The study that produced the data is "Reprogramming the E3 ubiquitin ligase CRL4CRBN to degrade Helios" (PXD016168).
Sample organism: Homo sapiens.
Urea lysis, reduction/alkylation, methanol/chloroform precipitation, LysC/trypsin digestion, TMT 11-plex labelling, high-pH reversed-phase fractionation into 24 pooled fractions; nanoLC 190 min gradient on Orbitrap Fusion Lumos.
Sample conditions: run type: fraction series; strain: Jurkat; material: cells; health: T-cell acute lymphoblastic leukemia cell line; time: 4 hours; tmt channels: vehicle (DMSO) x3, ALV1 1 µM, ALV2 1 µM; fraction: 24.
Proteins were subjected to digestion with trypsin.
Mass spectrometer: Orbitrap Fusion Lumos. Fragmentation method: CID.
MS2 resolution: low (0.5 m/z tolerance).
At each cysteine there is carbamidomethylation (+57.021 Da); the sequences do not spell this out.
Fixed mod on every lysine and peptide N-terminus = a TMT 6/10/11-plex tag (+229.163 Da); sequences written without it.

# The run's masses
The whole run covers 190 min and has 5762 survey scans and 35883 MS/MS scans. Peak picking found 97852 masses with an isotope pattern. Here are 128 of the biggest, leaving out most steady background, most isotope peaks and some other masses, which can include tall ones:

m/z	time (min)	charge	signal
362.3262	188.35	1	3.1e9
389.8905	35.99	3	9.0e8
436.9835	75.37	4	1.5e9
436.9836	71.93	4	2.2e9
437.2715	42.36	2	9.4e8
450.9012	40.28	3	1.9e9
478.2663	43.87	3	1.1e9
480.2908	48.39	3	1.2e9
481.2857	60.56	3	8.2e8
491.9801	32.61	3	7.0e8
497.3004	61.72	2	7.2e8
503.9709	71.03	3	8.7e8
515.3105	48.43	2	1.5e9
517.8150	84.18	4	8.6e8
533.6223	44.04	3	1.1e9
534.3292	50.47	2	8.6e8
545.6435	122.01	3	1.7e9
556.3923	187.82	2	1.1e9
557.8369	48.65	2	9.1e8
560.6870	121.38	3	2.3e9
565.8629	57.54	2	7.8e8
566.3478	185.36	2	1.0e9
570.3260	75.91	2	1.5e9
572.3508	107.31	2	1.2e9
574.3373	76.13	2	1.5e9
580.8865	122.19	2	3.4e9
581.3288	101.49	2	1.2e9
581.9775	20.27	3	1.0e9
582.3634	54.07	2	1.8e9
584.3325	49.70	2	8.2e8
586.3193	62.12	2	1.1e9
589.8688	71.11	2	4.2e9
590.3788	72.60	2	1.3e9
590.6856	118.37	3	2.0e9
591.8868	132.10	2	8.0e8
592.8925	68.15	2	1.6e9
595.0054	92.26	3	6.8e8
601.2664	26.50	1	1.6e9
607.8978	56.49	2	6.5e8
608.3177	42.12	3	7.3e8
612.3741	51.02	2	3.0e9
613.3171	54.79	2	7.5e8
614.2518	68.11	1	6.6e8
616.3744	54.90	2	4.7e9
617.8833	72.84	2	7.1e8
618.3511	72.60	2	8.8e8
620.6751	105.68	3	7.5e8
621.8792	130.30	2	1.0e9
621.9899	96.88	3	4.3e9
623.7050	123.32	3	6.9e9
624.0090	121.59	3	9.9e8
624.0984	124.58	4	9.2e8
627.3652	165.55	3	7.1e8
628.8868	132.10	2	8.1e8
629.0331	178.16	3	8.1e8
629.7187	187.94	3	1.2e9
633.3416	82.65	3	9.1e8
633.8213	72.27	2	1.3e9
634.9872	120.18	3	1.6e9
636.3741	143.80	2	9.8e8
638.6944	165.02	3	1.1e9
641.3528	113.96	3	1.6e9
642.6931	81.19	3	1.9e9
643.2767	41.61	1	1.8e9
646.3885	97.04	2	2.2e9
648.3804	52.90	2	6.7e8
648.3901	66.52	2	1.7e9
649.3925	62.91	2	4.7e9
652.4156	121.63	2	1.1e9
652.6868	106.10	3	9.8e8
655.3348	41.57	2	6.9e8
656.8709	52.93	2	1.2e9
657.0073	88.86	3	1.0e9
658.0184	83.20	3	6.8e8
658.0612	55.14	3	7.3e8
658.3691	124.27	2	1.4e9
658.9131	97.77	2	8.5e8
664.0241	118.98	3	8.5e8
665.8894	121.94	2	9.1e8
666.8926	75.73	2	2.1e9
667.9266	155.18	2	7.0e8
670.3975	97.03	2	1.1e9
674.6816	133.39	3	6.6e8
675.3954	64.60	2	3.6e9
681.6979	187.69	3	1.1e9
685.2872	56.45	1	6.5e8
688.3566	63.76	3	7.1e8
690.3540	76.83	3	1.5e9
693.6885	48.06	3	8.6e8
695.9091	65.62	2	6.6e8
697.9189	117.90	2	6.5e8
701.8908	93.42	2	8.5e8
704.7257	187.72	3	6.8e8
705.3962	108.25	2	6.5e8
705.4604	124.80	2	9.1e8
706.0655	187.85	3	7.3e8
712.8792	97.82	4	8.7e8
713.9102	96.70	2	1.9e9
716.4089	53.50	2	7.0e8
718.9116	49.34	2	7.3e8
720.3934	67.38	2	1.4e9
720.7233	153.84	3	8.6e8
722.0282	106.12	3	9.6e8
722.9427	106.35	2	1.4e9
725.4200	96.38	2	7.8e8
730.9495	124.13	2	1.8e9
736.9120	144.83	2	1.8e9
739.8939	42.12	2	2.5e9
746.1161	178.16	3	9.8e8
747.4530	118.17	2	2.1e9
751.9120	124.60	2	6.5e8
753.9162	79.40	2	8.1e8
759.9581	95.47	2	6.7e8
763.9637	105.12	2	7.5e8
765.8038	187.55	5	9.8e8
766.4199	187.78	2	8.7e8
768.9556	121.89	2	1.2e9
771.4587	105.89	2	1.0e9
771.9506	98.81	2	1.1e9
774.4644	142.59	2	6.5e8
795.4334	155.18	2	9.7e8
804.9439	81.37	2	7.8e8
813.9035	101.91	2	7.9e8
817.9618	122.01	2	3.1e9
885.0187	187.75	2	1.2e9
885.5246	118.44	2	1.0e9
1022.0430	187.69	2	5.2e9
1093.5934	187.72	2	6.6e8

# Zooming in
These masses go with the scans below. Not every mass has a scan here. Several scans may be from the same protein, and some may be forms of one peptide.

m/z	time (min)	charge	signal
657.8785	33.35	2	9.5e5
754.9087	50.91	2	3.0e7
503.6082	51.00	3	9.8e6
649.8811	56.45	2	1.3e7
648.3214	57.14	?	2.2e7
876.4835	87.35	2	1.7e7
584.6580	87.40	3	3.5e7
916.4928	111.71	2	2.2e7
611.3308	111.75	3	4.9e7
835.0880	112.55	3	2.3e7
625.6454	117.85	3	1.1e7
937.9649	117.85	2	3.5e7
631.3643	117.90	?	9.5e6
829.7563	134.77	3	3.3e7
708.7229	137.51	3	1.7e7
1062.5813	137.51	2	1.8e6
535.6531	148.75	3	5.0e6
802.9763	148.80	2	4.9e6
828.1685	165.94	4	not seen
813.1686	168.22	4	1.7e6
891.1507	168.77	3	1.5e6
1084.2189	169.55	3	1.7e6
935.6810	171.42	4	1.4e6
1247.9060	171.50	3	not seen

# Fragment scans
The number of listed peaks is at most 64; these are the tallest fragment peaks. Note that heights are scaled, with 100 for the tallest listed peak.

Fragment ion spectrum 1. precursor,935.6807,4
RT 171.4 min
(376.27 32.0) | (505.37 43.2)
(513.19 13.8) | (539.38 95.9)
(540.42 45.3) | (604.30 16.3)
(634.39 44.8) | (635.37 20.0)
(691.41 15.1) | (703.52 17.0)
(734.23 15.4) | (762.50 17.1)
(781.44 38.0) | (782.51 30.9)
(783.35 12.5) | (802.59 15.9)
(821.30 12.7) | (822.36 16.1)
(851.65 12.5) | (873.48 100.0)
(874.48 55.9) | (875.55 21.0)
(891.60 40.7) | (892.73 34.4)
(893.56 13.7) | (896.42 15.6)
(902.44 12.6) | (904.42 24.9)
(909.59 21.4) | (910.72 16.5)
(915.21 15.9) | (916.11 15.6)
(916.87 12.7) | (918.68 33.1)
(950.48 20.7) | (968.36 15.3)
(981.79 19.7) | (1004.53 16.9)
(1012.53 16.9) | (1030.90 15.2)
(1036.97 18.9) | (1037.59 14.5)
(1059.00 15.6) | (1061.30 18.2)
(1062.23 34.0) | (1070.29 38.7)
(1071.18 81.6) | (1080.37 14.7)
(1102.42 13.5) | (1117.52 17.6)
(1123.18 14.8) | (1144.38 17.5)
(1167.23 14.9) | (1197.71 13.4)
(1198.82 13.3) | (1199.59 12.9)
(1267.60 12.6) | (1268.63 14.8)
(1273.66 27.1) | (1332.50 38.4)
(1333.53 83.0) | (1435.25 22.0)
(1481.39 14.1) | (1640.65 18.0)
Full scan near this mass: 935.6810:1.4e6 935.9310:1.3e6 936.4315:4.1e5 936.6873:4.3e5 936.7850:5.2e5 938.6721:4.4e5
Ranked matches:
1. ELDQGTPQYM(+15.99)ENMEQVFEQCQQFEEK	tentative, 45%
2. ELDQGTPQYMENM(+15.99)EQVFEQCQQFEEK	tentative, 45%
These differ only in where the modification sits.
Protein: Protein kinase C and casein kinase substrate in neurons protein 2 (PACSIN2, Q9UNF0)
Peak annotations (top candidate):
- y1, 376.27
- y2, 505.37
- y3, 634.39
- y4, 781.44
- y5, 909.59
- y6, 1037.59
- y7, 1197.71
- y12++, 915.21
- y15++, 1102.42
- b6, 873.48
- b16++, 1070.29
- y3 13C, 635.37
- b6 13C, 874.48

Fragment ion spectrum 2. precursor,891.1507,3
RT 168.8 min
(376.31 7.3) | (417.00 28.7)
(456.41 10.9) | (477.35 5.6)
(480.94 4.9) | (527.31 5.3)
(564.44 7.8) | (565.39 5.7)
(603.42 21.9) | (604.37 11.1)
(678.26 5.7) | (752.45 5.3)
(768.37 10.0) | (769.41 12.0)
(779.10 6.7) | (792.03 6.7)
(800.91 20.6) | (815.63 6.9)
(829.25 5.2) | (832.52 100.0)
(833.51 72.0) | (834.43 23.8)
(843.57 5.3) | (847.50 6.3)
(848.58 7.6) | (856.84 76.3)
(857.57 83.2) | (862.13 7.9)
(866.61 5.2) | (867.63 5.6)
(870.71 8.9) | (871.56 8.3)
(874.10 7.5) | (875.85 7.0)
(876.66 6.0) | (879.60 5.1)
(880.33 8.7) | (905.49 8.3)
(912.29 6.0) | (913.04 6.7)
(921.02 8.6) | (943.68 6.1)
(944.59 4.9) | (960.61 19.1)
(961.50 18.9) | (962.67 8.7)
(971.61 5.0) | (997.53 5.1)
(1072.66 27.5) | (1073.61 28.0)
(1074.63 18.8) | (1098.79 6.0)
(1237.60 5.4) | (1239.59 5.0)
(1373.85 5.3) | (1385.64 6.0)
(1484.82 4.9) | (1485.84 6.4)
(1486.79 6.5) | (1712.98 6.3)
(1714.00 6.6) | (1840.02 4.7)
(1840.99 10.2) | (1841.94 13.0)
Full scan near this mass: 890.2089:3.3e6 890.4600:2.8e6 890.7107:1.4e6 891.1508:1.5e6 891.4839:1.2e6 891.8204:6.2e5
Ranked matches:
1. IIFPQDEPSDLNLQPGNSTK	confident, 99%
Protein: Transient receptor potential cation channel subfamily M member 7 (TRPM7, Q96QT4)
Peak annotations:
- y1, 376.31
- y2, 477.35
- y3, 564.44
- y6, 832.52
- y6++, 417.00
- y7, 960.61
- y7++, 480.94
- y8, 1073.61
- y13++, 800.91
- b2, 456.41
- b3, 603.42
- b6, 943.68
- b7, 1072.66
- b11, 1484.82
- b13++, 856.84
- b14, 1840.02
- b16++, 997.53
- y12-NH3, 1485.84
- b13-H2O++, 847.50
- b3 13C, 604.37
- y8 13C, 1074.63
- y12-NH3 13C, 1486.79

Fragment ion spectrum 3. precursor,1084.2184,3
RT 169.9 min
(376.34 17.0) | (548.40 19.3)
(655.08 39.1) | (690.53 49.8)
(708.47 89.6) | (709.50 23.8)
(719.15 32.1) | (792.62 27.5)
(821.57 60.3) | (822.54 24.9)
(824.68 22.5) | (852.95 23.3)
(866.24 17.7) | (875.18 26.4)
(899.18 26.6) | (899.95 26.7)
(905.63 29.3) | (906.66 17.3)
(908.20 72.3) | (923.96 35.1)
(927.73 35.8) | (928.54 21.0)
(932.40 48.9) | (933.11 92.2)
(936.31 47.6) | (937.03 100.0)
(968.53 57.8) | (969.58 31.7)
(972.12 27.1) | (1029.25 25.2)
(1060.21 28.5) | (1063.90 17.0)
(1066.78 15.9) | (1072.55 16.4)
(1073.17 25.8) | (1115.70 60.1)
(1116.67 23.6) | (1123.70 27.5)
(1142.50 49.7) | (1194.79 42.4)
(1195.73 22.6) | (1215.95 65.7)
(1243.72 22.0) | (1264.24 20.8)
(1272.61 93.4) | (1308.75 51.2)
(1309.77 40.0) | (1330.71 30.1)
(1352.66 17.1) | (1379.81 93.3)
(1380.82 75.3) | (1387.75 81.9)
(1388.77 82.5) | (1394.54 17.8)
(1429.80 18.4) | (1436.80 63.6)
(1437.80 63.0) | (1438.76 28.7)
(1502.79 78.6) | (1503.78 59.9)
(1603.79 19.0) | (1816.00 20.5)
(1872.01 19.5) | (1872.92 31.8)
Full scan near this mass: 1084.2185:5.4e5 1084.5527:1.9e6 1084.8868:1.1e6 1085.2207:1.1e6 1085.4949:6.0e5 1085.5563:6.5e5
Ranked matches:
1. HTGPGILSMANAGPNTN(+0.98)GSQFFICTAK	confident, 98%
Protein: Peptidyl-prolyl cis-trans isomerase A (PPIA, P62937)
Peak annotations:
- y1, 376.34
- y3, 548.40
- y4, 708.47
- y5, 821.57
- y6, 968.53
- y7, 1115.70
- y8, 1243.72
- y9, 1330.71
- y10, 1387.75
- y11, 1502.79
- y12, 1603.79
- y14++, 908.20
- y15, 1872.01
- y15++, 936.31
- y16++, 972.12
- y17++, 1029.25
- b6, 792.62
- b7, 905.63
- b9, 1123.70
- b10, 1194.79
- b11, 1308.75
- b11++, 655.08
- b12, 1379.81
- b12++, 690.53
- b13, 1436.80
- b13++, 719.15
- b15++, 824.68
- b16++, 875.18
- b17++, 932.40
- b21++, 1142.50
- b22++, 1215.95
- b23++, 1272.61
- y14-H2O++, 899.18
- b16-H2O++, 866.24
- y4 13C, 709.50
- y5 13C, 822.54
- b7 13C, 906.66
- y6 13C, 969.58
- y7 13C, 1116.67
- b10 13C, 1195.73
- b11 13C, 1309.77
- b12 13C, 1380.82
- y10 13C, 1388.77
- b13 13C, 1437.80
- y11 13C, 1503.78

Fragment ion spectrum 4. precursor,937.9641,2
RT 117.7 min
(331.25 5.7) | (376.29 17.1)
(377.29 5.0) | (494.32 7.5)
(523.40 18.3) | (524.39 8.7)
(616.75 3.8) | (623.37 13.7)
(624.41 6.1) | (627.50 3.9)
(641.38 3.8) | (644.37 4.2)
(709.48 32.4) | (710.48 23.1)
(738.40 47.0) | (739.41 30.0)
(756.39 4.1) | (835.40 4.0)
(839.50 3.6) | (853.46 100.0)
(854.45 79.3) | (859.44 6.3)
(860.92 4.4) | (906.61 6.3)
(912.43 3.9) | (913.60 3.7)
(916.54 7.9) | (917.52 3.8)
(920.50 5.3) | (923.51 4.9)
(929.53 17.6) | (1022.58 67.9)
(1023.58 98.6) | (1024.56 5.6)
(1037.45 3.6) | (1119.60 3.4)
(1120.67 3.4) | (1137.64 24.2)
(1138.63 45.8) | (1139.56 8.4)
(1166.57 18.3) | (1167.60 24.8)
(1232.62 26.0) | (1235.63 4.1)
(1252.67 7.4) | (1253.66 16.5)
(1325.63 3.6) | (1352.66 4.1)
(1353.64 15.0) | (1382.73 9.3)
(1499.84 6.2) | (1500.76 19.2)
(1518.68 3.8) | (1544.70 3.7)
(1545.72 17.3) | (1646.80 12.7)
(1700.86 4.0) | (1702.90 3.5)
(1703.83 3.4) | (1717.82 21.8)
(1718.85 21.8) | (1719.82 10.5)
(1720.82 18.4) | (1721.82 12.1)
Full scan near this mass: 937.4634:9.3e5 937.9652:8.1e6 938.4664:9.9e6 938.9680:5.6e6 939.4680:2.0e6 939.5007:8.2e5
Ranked matches:
1. TYEDDSPEWFK	confident, 99%
Protein: Coagulation factor V (F5, P12259)
Peak annotations:
- y1, 376.29
- y2, 523.40
- y3, 709.48
- y6, 1022.58
- y7, 1137.64
- y8, 1252.67
- y10, 1544.70
- b1, 331.25
- b2, 494.32
- b3, 623.37
- b4, 738.40
- b5, 853.46
- b7, 1037.45
- b8, 1166.57
- b9, 1352.66
- b10, 1499.84
- y7-H2O, 1119.60
- y7-NH3, 1120.67
- y8-NH3, 1235.63
- b5-H2O, 835.40
- a6, 912.43
- y1 13C, 377.29
- b3 13C, 624.41

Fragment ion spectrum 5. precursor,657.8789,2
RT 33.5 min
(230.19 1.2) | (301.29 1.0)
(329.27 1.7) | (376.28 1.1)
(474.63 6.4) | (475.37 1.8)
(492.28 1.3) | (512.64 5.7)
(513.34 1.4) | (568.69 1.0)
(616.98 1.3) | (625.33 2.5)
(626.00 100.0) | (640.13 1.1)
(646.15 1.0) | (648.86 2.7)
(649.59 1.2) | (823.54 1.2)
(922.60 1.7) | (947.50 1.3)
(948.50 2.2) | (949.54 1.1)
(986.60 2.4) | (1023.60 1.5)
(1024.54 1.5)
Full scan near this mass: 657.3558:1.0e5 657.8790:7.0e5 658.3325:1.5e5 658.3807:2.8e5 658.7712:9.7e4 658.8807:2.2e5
Ranked matches:
1. VYTM(+15.99)AQK	fairly confident, 90%
Protein: Protein mono-ADP-ribosyltransferase PARP14 (PARP14, Q460N5)
Peak annotations:
- y6, 986.60
- prec-H2O++, 648.86

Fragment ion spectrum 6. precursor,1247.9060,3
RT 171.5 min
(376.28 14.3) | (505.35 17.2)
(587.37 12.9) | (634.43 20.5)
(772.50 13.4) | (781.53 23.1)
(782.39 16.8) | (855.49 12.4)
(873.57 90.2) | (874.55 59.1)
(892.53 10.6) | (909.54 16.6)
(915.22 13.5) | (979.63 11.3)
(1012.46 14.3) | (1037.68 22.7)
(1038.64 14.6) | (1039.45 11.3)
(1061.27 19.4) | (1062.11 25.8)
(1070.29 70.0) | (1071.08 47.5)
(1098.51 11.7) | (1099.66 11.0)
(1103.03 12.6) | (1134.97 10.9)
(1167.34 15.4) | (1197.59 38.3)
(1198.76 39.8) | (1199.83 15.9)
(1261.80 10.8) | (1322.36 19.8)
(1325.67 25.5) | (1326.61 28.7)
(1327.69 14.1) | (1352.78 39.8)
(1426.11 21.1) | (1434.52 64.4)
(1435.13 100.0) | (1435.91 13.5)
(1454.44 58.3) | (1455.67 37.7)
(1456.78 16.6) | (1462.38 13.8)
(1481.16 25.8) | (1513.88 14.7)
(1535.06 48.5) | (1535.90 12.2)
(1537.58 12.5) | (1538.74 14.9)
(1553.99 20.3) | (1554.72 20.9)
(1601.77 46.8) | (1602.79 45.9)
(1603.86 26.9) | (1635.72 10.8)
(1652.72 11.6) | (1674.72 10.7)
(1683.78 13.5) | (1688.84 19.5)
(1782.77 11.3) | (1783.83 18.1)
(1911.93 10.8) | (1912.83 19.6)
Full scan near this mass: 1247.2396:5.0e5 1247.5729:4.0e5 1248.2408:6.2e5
Ranked matches:
1. ELDQGTPQYM(+15.99)ENMEQVFEQCQQFEEK selected as M+2	doubtful, 35%
2. ELDQGTPQYM(+15.99)EN(+0.98)MEQVFEQCQQFEEK selected as M+1	doubtful, 30%
3. ELDQGTPQYMENM(+15.99)EQVFEQCQQFEEK selected as M+2	doubtful, 25%
Protein: Protein kinase C and casein kinase substrate in neurons protein 2 (PACSIN2, Q9UNF0)
Peak annotations (top candidate):
- y1, 376.28
- y2, 505.35
- y3, 634.43
- y4, 781.53
- y5, 909.54
- y6, 1037.68
- y7, 1197.59
- y8, 1325.67
- y10, 1601.77
- y12++, 915.22
- y13++, 979.63
- y20++, 1434.52
- b3, 587.37
- b5, 772.50
- b6, 873.57
- b8, 1098.51
- b9, 1261.80
- b13, 1782.77
- b14, 1911.93
- b16++, 1070.29
- b23++, 1553.99
- y11-NH3, 1683.78
- b6-H2O, 855.49
- b16-H2O++, 1061.27
- b6 13C, 874.55
- y6 13C, 1038.64
- y10 13C, 1602.79

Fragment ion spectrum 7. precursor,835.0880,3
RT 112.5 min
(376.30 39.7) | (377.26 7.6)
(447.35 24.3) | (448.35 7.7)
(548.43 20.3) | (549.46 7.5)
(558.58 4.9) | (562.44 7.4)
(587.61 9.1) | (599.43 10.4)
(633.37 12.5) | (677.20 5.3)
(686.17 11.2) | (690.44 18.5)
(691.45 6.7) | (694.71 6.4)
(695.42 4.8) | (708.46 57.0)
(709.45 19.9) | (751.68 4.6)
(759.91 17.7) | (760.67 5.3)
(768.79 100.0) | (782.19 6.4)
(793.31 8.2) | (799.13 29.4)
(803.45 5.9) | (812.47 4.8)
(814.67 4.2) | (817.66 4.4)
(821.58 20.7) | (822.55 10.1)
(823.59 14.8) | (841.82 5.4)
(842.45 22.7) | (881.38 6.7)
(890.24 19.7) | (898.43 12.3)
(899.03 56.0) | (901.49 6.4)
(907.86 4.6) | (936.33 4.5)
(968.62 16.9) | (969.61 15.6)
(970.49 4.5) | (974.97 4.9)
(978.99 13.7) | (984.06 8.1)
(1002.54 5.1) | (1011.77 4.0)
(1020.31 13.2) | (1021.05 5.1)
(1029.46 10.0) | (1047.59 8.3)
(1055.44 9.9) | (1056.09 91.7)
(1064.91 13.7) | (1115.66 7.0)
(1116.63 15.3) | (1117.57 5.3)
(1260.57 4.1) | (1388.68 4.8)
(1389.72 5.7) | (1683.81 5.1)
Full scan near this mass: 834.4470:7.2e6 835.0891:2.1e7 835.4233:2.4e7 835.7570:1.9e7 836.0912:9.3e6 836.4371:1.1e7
Relative to scan 3, this peptide measures about 747.39 Da lighter. Shared peaks include scan 3's y1, y3, y4, y5, y6, y7 and y15++. Moved by the same mass, divided by the ion's charge: scan 3's b21++ to 768.79 (b13++ here).
Ranked matches:
1. M(+15.99)ANAGPNTNGSQFFICTAK	confident, 99%
Protein: Peptidyl-prolyl cis-trans isomerase A (PPIA, P62937) (or a close relative)
Peak annotations:
- y1, 376.30
- y2, 447.35
- y3, 548.43
- y4, 708.46
- y5, 821.58
- y6, 968.62
- y7, 1115.66
- y11++, 751.68
- y15++, 936.33
- b2, 448.35
- b3, 562.44
- b4, 633.37
- b5, 690.44
- b7, 901.49
- b8, 1002.54
- b9, 1116.63
- b10++, 587.61
- b11, 1260.57
- b12, 1388.68
- b13++, 768.79
- b17++, 1029.46
- b18++, 1064.91
- y5-H2O, 803.45
- b12-H2O++ or y10-NH3++, 686.17
- b15++ or y14-H2O++, 898.43
- b17-H2O++ or y17-NH3++, 1020.31
- y3 13C, 549.46
- y4 13C, 709.45
- y5 13C, 822.55
- b9 13C, 1117.57

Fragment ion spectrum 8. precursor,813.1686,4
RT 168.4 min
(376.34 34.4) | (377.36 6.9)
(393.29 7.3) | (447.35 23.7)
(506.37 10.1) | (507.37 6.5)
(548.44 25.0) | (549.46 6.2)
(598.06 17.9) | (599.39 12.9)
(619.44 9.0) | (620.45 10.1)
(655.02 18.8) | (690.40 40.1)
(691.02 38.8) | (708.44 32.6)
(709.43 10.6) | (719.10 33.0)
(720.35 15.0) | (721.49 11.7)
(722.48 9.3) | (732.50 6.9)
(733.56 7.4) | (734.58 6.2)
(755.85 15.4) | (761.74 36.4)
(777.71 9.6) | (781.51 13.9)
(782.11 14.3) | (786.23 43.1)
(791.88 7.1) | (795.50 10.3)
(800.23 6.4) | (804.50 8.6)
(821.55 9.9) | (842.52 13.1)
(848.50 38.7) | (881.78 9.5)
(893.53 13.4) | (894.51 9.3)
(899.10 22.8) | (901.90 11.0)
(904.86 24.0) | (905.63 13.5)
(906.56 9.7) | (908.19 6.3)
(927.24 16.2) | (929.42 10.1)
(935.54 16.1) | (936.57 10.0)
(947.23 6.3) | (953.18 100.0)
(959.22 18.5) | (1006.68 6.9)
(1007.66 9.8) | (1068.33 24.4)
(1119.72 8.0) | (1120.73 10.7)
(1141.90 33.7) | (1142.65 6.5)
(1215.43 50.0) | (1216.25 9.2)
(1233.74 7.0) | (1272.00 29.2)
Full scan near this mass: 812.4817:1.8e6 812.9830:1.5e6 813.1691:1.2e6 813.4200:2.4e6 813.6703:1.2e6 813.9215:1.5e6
Relative to scan 3, the neutral mass is about 0.99 Da lighter. The peaks in common include scan 3's b11++, b13++, y1, y3, y4 and y5.
Ranked matches:
1. HTGPGILSMANAGPNTNGSQFFICTAK	fairly confident, 90%
Protein: Peptidyl-prolyl cis-trans isomerase A (PPIA, P62937)
Peak annotations:
- y1, 376.34
- y2, 447.35
- y3, 548.44
- y4, 708.44
- y5, 821.55
- b10++, 598.06
- b11++, 655.02
- b13++, 719.10
- b20++, 1068.33
- b21++, 1141.90
- b22++, 1215.43
- b23++, 1272.00
- y5-NH3, 804.50
- b12++ or y4-H2O, 690.40
- y1 13C, 377.36
- y3 13C, 549.46
- y4 13C, 709.43

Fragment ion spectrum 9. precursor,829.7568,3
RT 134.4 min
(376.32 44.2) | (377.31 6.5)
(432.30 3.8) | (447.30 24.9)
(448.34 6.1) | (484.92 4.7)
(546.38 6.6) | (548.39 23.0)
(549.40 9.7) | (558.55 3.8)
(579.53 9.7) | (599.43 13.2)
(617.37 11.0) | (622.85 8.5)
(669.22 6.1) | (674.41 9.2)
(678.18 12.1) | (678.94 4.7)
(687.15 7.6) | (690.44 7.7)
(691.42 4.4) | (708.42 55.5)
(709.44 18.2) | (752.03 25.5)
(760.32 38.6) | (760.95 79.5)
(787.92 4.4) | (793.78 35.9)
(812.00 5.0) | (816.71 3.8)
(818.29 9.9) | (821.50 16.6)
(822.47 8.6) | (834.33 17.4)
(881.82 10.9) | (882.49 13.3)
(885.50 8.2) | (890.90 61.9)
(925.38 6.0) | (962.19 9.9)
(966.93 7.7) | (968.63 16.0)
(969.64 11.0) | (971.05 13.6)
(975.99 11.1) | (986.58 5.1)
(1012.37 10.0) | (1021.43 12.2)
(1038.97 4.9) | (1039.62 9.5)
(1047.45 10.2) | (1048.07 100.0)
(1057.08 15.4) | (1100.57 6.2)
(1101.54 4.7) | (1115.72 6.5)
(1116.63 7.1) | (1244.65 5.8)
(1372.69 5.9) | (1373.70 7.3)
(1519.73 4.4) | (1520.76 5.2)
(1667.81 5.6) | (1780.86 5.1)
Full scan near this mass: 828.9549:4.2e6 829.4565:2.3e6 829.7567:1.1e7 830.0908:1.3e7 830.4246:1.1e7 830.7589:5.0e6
Relative to scan 7, the neutral mass is about 15.99 Da lighter. Shared peaks include scan 7's y1, y2, y3, y4, y5, y6 and y7. Shifted by that mass: that scan's b2 to 432.30, b3 to 546.38, b4 to 617.37, b5 to 674.41, b7 to 885.50.
Ranked matches:
1. MANAGPNTNGSQFFICTAK	confident, 99%
Protein: Peptidyl-prolyl cis-trans isomerase A (PPIA, P62937) (or a close relative)
Peak annotations:
- y1, 376.32
- y2, 447.30
- y3, 548.39
- y4, 708.42
- y5, 821.50
- y6, 968.63
- y6++, 484.92
- y7, 1115.72
- y7++, 558.55
- b2, 432.30
- b3, 546.38
- b4, 617.37
- b5, 674.41
- b7, 885.50
- b8, 986.58
- b9, 1100.57
- b10++, 579.53
- b11, 1244.65
- b11++, 622.85
- b12, 1372.69
- b12++, 687.15
- b13, 1519.73
- b13++, 760.32
- b14++, 834.33
- b15++, 890.90
- b17++, 1021.43
- y4-H2O, 690.44
- b4-H2O, 599.43
- b18-H2O++, 1047.45
- y1 13C, 377.31
- y2 13C, 448.34
- y3 13C, 549.40
- y4 13C, 709.44
- y5 13C, 822.47
- y6 13C, 969.64
- b9 13C, 1101.54

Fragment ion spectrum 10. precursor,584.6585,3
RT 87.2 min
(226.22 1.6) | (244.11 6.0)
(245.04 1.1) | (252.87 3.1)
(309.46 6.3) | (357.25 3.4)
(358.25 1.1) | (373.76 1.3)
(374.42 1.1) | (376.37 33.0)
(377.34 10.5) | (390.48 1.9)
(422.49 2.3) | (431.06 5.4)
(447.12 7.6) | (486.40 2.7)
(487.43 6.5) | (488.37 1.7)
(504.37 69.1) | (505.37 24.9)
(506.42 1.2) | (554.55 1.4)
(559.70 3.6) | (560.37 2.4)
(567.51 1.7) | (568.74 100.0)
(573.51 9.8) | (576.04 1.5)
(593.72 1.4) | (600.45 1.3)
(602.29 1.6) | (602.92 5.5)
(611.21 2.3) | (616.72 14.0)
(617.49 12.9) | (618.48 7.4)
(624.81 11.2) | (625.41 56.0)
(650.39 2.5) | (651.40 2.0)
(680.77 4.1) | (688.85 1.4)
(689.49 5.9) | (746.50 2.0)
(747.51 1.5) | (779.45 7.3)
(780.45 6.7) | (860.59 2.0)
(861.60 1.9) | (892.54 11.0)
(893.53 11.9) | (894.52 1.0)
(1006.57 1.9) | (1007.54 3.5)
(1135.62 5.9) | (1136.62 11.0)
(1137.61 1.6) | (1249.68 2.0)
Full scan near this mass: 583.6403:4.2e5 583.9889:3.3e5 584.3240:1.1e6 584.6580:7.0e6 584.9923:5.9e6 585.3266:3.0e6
Ranked matches:
1. EYQELNELQK	confident, 99%
Protein: Protein mono-ADP-ribosyltransferase PARP14 (PARP14, Q460N5)
Peak annotations:
- y1, 376.37
- y2, 504.37
- y2++, 252.87
- y3, 617.49
- y3++, 309.46
- y4, 746.50
- y5, 860.59
- y5++, 431.06
- b3, 650.39
- b4, 779.45
- b5, 892.54
- b6, 1006.57
- b7, 1135.62
- b7++, 568.74
- b8++, 624.81
- y2-H2O, 486.40
- y1 13C, 377.34
- y2 13C, 505.37

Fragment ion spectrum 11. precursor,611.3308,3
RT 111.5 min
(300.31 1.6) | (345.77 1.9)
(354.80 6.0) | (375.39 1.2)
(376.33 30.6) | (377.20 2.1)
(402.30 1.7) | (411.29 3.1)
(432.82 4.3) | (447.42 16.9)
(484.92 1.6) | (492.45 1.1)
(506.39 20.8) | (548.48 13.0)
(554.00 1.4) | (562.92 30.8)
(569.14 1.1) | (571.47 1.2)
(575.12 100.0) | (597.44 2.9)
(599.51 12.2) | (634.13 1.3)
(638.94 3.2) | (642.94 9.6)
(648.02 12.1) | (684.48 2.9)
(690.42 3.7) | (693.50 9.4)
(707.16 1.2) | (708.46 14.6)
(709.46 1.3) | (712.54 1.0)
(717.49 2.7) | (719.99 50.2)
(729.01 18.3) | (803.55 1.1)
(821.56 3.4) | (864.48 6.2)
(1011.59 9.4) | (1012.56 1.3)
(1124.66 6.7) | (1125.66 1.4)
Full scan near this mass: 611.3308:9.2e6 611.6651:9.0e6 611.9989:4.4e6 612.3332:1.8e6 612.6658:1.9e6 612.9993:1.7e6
Compared with scan 9, the neutral mass is about 655.28 Da lighter. The peaks in common include that scan's y1, y2, y3, y4 and y5. Shifted by that mass, divided by the ion's charge: scan 9's b12 to 717.49 (b5 here), b13 to 864.48 (b6 here), b13++ to 432.82 (b6++ here), b14++ to 506.39 (b7++ here), b15++ to 562.92 (b8++ here).
Ranked matches:
1. TNGSQFFICTAK	confident, 99%
Protein: Peptidyl-prolyl cis-trans isomerase A (PPIA, P62937) (or a close relative)
Peak annotations:
- y1, 376.33
- y2, 447.42
- y3, 548.48
- y4, 708.46
- y4++, 354.80
- y5, 821.56
- y5++, 411.29
- b5, 717.49
- b6, 864.48
- b6++, 432.82
- b7, 1011.59
- b7++, 506.39
- b8, 1124.66
- b8++, 562.92
- b9++, 642.94
- b10++, 693.50
- b11++, 729.01
- y4-H2O, 690.42
- b10-H2O++, 684.48
- b11-H2O++, 719.99
- y1 13C, 377.20
- y4 13C, 709.46
- b7 13C, 1012.56
- b8 13C, 1125.66

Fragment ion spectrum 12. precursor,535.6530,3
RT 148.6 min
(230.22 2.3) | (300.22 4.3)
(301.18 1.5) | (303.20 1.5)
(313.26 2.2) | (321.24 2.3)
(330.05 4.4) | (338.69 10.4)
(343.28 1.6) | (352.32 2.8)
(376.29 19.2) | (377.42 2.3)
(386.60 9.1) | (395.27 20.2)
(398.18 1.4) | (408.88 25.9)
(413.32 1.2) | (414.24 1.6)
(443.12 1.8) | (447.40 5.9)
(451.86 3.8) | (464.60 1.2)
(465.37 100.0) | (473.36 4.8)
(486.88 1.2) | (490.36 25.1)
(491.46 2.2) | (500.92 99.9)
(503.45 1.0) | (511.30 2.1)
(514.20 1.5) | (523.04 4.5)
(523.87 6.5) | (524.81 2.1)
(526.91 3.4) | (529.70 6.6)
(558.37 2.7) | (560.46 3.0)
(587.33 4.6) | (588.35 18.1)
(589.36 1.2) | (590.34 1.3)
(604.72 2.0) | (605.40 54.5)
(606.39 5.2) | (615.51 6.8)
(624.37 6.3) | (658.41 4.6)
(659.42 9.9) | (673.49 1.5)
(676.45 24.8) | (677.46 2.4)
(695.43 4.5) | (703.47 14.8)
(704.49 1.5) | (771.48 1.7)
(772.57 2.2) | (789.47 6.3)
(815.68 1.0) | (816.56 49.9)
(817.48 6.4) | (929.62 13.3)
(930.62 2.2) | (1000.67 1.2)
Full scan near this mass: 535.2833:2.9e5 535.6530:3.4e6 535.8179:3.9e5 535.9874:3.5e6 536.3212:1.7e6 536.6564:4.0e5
Ranked matches:
1. ICSLILADNK	confident, 99%
Protein: Importin-4 (IPO4, Q8TEX9)
Peak annotations:
- y1, 376.29
- y2, 490.36
- y3, 605.40
- y4, 676.45
- y4++, 338.69
- y5, 789.47
- y5++, 395.27
- y6++, 451.86
- b4, 703.47
- b5, 816.56
- b5++, 408.88
- b6, 929.62
- b6++, 465.37
- b7, 1000.67
- b7++, 500.92
- b8++, 558.37
- b9++, 615.51
- y2-NH3, 473.36
- y3-H2O, 587.33
- y3-NH3, 588.35
- y4-H2O, 658.41
- y4-NH3, 659.42
- y5-H2O++ or y5-NH3++, 386.60
- y1 13C, 377.42
- y2 13C, 491.46
- y3-NH3 13C, 589.36
- y4 13C, 677.46
- b4 13C, 704.49
- b5 13C, 817.48
- b6 13C, 930.62

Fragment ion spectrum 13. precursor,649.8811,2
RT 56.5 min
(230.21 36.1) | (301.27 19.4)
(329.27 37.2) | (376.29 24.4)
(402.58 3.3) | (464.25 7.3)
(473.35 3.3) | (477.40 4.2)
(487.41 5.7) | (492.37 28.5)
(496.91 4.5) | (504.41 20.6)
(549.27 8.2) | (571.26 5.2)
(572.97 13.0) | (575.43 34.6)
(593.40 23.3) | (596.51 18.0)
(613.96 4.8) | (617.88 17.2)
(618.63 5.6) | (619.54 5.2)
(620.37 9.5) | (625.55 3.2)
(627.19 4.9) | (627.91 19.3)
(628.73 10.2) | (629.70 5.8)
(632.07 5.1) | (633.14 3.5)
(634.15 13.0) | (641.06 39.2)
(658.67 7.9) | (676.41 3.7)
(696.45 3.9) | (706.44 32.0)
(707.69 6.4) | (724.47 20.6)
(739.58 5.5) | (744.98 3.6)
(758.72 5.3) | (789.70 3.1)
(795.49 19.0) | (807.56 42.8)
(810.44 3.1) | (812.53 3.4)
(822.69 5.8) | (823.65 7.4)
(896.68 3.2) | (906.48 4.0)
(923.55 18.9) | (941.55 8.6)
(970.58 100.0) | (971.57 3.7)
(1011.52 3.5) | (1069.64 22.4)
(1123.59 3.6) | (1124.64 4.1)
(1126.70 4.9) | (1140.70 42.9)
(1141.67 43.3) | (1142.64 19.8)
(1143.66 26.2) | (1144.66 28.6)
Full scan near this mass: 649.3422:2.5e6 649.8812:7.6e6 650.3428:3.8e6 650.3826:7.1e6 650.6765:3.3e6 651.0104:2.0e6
Ranked matches:
1. VYTMAQK	confident, 99%
Protein: Protein mono-ADP-ribosyltransferase PARP14 (PARP14, Q460N5)
Peak annotations:
- y1, 376.29
- y2, 504.41
- y3, 575.43
- y4, 706.44
- y5, 807.56
- y6, 970.58
- b1, 329.27
- b2, 492.37
- b3, 593.40
- b4, 724.47
- b5, 795.49
- b6, 923.55
- y2-NH3, 487.41
- b6-NH3, 906.48
- a1, 301.27
- a4, 696.45
- prec-H2O++, 641.06
- y6 13C, 971.57

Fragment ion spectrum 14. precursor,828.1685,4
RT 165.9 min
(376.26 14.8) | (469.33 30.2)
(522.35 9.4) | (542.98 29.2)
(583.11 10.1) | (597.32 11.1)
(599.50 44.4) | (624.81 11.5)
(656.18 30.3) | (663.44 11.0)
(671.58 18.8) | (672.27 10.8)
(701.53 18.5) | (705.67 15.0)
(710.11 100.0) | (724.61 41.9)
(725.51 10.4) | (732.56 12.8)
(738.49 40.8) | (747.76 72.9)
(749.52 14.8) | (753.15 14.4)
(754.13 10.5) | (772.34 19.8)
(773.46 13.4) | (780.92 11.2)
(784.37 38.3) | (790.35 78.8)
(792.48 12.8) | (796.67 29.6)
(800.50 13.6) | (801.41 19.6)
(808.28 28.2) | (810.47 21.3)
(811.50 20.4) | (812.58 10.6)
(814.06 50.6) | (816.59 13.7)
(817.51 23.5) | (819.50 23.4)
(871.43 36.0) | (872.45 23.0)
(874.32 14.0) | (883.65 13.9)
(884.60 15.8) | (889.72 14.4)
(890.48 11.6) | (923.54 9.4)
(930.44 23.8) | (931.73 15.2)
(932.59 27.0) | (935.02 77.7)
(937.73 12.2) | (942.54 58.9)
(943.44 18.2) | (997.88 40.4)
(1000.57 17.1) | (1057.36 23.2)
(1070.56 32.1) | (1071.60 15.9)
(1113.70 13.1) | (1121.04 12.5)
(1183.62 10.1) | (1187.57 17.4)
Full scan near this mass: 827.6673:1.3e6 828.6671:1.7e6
Ranked matches:
1. TLQEVHFLLHPSDHENIQAFSDEFAR	confident, 99%
Protein: Protein mono-ADP-ribosyltransferase PARP14 (PARP14, Q460N5)
Peak annotations:
- y4, 522.35
- y7, 871.43
- y8, 942.54
- y9, 1070.56
- y10, 1183.62
- y15++, 883.65
- y17++, 1000.57
- y18++, 1057.36
- y19++, 1113.70
- b4, 701.53
- b5, 800.50
- b6, 937.73
- b6++, 469.33
- b7++, 542.98
- b8++, 599.50
- b9++, 656.18
- b12++, 816.59
- b13++, 874.32
- b16+++, 710.11
- b17++, 1121.04
- b17+++, 747.76
- b18+++, 790.35
- b19+++, 814.06
- y3-NH3, 376.26
- b10++ or y6, 724.61
- y7 13C, 872.45
- y8 13C, 943.44
- y9 13C, 1071.60

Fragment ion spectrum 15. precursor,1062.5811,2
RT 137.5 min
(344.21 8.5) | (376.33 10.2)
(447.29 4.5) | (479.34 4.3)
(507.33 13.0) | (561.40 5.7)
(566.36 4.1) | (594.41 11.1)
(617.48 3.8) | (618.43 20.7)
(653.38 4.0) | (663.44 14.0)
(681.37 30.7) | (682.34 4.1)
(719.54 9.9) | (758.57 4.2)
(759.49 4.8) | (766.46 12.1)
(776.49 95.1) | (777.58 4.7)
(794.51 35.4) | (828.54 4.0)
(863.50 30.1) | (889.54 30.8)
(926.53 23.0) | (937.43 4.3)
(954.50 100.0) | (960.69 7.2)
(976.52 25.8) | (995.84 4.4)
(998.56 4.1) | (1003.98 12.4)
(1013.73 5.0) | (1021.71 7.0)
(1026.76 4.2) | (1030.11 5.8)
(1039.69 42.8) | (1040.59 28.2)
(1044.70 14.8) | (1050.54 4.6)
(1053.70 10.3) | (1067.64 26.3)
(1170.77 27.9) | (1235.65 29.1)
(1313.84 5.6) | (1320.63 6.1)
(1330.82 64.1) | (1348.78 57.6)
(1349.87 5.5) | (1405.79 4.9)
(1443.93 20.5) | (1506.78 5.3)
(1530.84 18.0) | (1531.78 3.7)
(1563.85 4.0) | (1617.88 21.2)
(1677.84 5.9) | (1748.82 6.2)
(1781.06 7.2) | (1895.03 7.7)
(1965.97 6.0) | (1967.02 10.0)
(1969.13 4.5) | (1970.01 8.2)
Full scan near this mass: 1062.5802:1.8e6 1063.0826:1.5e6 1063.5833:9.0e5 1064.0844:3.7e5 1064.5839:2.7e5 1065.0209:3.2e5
Ranked matches:
1. NYSSICLPAIGTGNAK	confident, 99%
Protein: Protein mono-ADP-ribosyltransferase PARP14 (PARP14, Q460N5)
Peak annotations:
- y1, 376.33
- y2, 447.29
- y3, 561.40
- y4, 618.43
- y5, 719.54
- y6, 776.49
- y7, 889.54
- y8, 960.69
- y10, 1170.77
- y11, 1330.82
- y12, 1443.93
- y13, 1530.84
- y14, 1617.88
- y15, 1781.06
- b1, 344.21
- b2, 507.33
- b3, 594.41
- b4, 681.37
- b5, 794.51
- b6, 954.50
- b7, 1067.64
- b9, 1235.65
- b10, 1348.78
- b11, 1405.79
- b12, 1506.78
- b13, 1563.85
- b14, 1677.84
- b15, 1748.82
- y6-H2O, 758.57
- y6-NH3, 759.49
- y11-NH3, 1313.84
- b4-H2O, 663.44
- b6-NH3, 937.43
- b7-NH3, 1050.54
- a2, 479.34
- a3, 566.36
- a4, 653.38
- a5, 766.46
- a6, 926.53
- a7 or y9-H2O, 1039.69
- prec-H2O++, 1053.70
- b4 13C, 682.34
- b10 13C, 1349.87
- y13 13C, 1531.78

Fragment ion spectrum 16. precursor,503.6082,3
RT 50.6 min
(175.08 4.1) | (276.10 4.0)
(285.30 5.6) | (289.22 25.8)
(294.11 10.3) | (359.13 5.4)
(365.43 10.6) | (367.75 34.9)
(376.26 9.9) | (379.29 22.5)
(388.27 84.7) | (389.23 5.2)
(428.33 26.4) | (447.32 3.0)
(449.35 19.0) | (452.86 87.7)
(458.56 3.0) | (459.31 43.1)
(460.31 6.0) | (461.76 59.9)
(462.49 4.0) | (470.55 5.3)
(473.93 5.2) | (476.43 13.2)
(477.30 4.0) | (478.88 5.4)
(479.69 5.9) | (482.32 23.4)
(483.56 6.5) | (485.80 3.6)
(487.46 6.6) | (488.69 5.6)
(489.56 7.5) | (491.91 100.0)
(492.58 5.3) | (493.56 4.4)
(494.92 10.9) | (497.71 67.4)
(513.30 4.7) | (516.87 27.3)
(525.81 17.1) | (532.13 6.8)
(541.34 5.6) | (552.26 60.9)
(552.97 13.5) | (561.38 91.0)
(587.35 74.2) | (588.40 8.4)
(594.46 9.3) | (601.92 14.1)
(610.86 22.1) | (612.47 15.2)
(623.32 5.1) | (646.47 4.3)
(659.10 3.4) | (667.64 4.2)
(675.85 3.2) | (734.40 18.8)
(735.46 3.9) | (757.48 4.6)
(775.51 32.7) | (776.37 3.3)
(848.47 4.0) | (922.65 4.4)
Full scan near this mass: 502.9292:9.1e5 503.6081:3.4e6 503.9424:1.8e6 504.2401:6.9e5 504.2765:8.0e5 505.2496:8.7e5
Ranked matches:
1. VVPSYM(+15.99)QAVNR	confident, 99%
Protein: Importin-4 (IPO4, Q8TEX9)
Peak annotations:
- y1, 175.08
- y2, 289.22
- y3, 388.27
- y4, 459.31
- y5, 587.35
- y5++, 294.11
- y6, 734.40
- y6++, 367.75
- y7++, 449.35
- y9++, 541.34
- b2, 428.33
- b4, 612.47
- b5, 775.51
- b6, 922.65
- b6++, 461.76
- b7++, 525.81
- b8++, 561.38
- b9++, 610.86
- b4-H2O, 594.46
- b5-H2O, 757.48
- b5-H2O++, 379.29
- b6-H2O++, 452.86
- b7-H2O++, 516.87
- b8-H2O++, 552.26
- b9-H2O++, 601.92
- prec-H2O+++, 497.71
- y3 13C, 389.23
- y4 13C, 460.31
- y5 13C, 588.40
- y6 13C, 735.46
- b5 13C, 776.37

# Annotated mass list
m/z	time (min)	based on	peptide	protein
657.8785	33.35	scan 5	VYTM(+15.99)AQK	PARP14
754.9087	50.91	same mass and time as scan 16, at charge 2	VVPSYM(+15.99)QAVNR	IPO4
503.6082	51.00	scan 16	VVPSYM(+15.99)QAVNR	IPO4
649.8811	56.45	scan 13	VYTMAQK	PARP14
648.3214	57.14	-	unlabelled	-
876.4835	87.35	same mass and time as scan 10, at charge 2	EYQELNELQK	PARP14
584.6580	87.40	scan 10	EYQELNELQK	PARP14
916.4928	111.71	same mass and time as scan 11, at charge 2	TNGSQFFICTAK	PPIA (or a close relative)
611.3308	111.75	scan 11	TNGSQFFICTAK	PPIA (or a close relative)
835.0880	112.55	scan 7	M(+15.99)ANAGPNTNGSQFFICTAK	PPIA (or a close relative)
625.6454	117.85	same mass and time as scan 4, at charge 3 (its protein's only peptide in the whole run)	TYEDDSPEWFK	F5 (rests on one peptide)
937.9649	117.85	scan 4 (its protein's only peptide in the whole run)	TYEDDSPEWFK	F5 (rests on one peptide)
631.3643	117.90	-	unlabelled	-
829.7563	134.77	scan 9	MANAGPNTNGSQFFICTAK	PPIA (or a close relative)
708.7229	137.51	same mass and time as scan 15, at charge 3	NYSSICLPAIGTGNAK	PARP14
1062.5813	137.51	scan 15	NYSSICLPAIGTGNAK	PARP14
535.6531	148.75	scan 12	ICSLILADNK	IPO4
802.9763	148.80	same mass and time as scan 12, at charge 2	ICSLILADNK	IPO4
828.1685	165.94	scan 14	TLQEVHFLLHPSDHENIQAFSDEFAR	PARP14
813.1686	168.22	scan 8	HTGPGILSMANAGPNTNGSQFFICTAK	PPIA
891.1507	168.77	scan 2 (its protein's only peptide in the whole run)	IIFPQDEPSDLNLQPGNSTK	TRPM7 (rests on one peptide)
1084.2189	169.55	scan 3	HTGPGILSMANAGPNTN(+0.98)GSQFFICTAK	PPIA
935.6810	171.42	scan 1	ELDQGTPQYM(+15.99)ENMEQVFEQCQQFEEK (site uncertain)	PACSIN2
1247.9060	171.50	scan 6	ELDQGTPQYM(+15.99)ENMEQVFEQCQQFEEK selected as M+2 (modification uncertain)	PACSIN2

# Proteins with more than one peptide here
- Scans 3, 7, 8, 9 and 11: 3 peptides of Peptidyl-prolyl cis-trans isomerase A (PPIA, P62937). These scans cover residues 92-118 of its 165 residues. 2 of the peptides could also come from a close relative.
- Scans 5, 10, 13, 14 and 15: 4 peptides of Protein mono-ADP-ribosyltransferase PARP14 (PARP14, Q460N5). These scans cover residues 528-534, 1163-1188, 1322-1337 and 1471-1480 of its 1801 residues.
- Scans 12 and 16: 2 peptides of Importin-4 (IPO4, Q8TEX9). These scans cover residues 751-761 and 1026-1035 of its 1081 residues.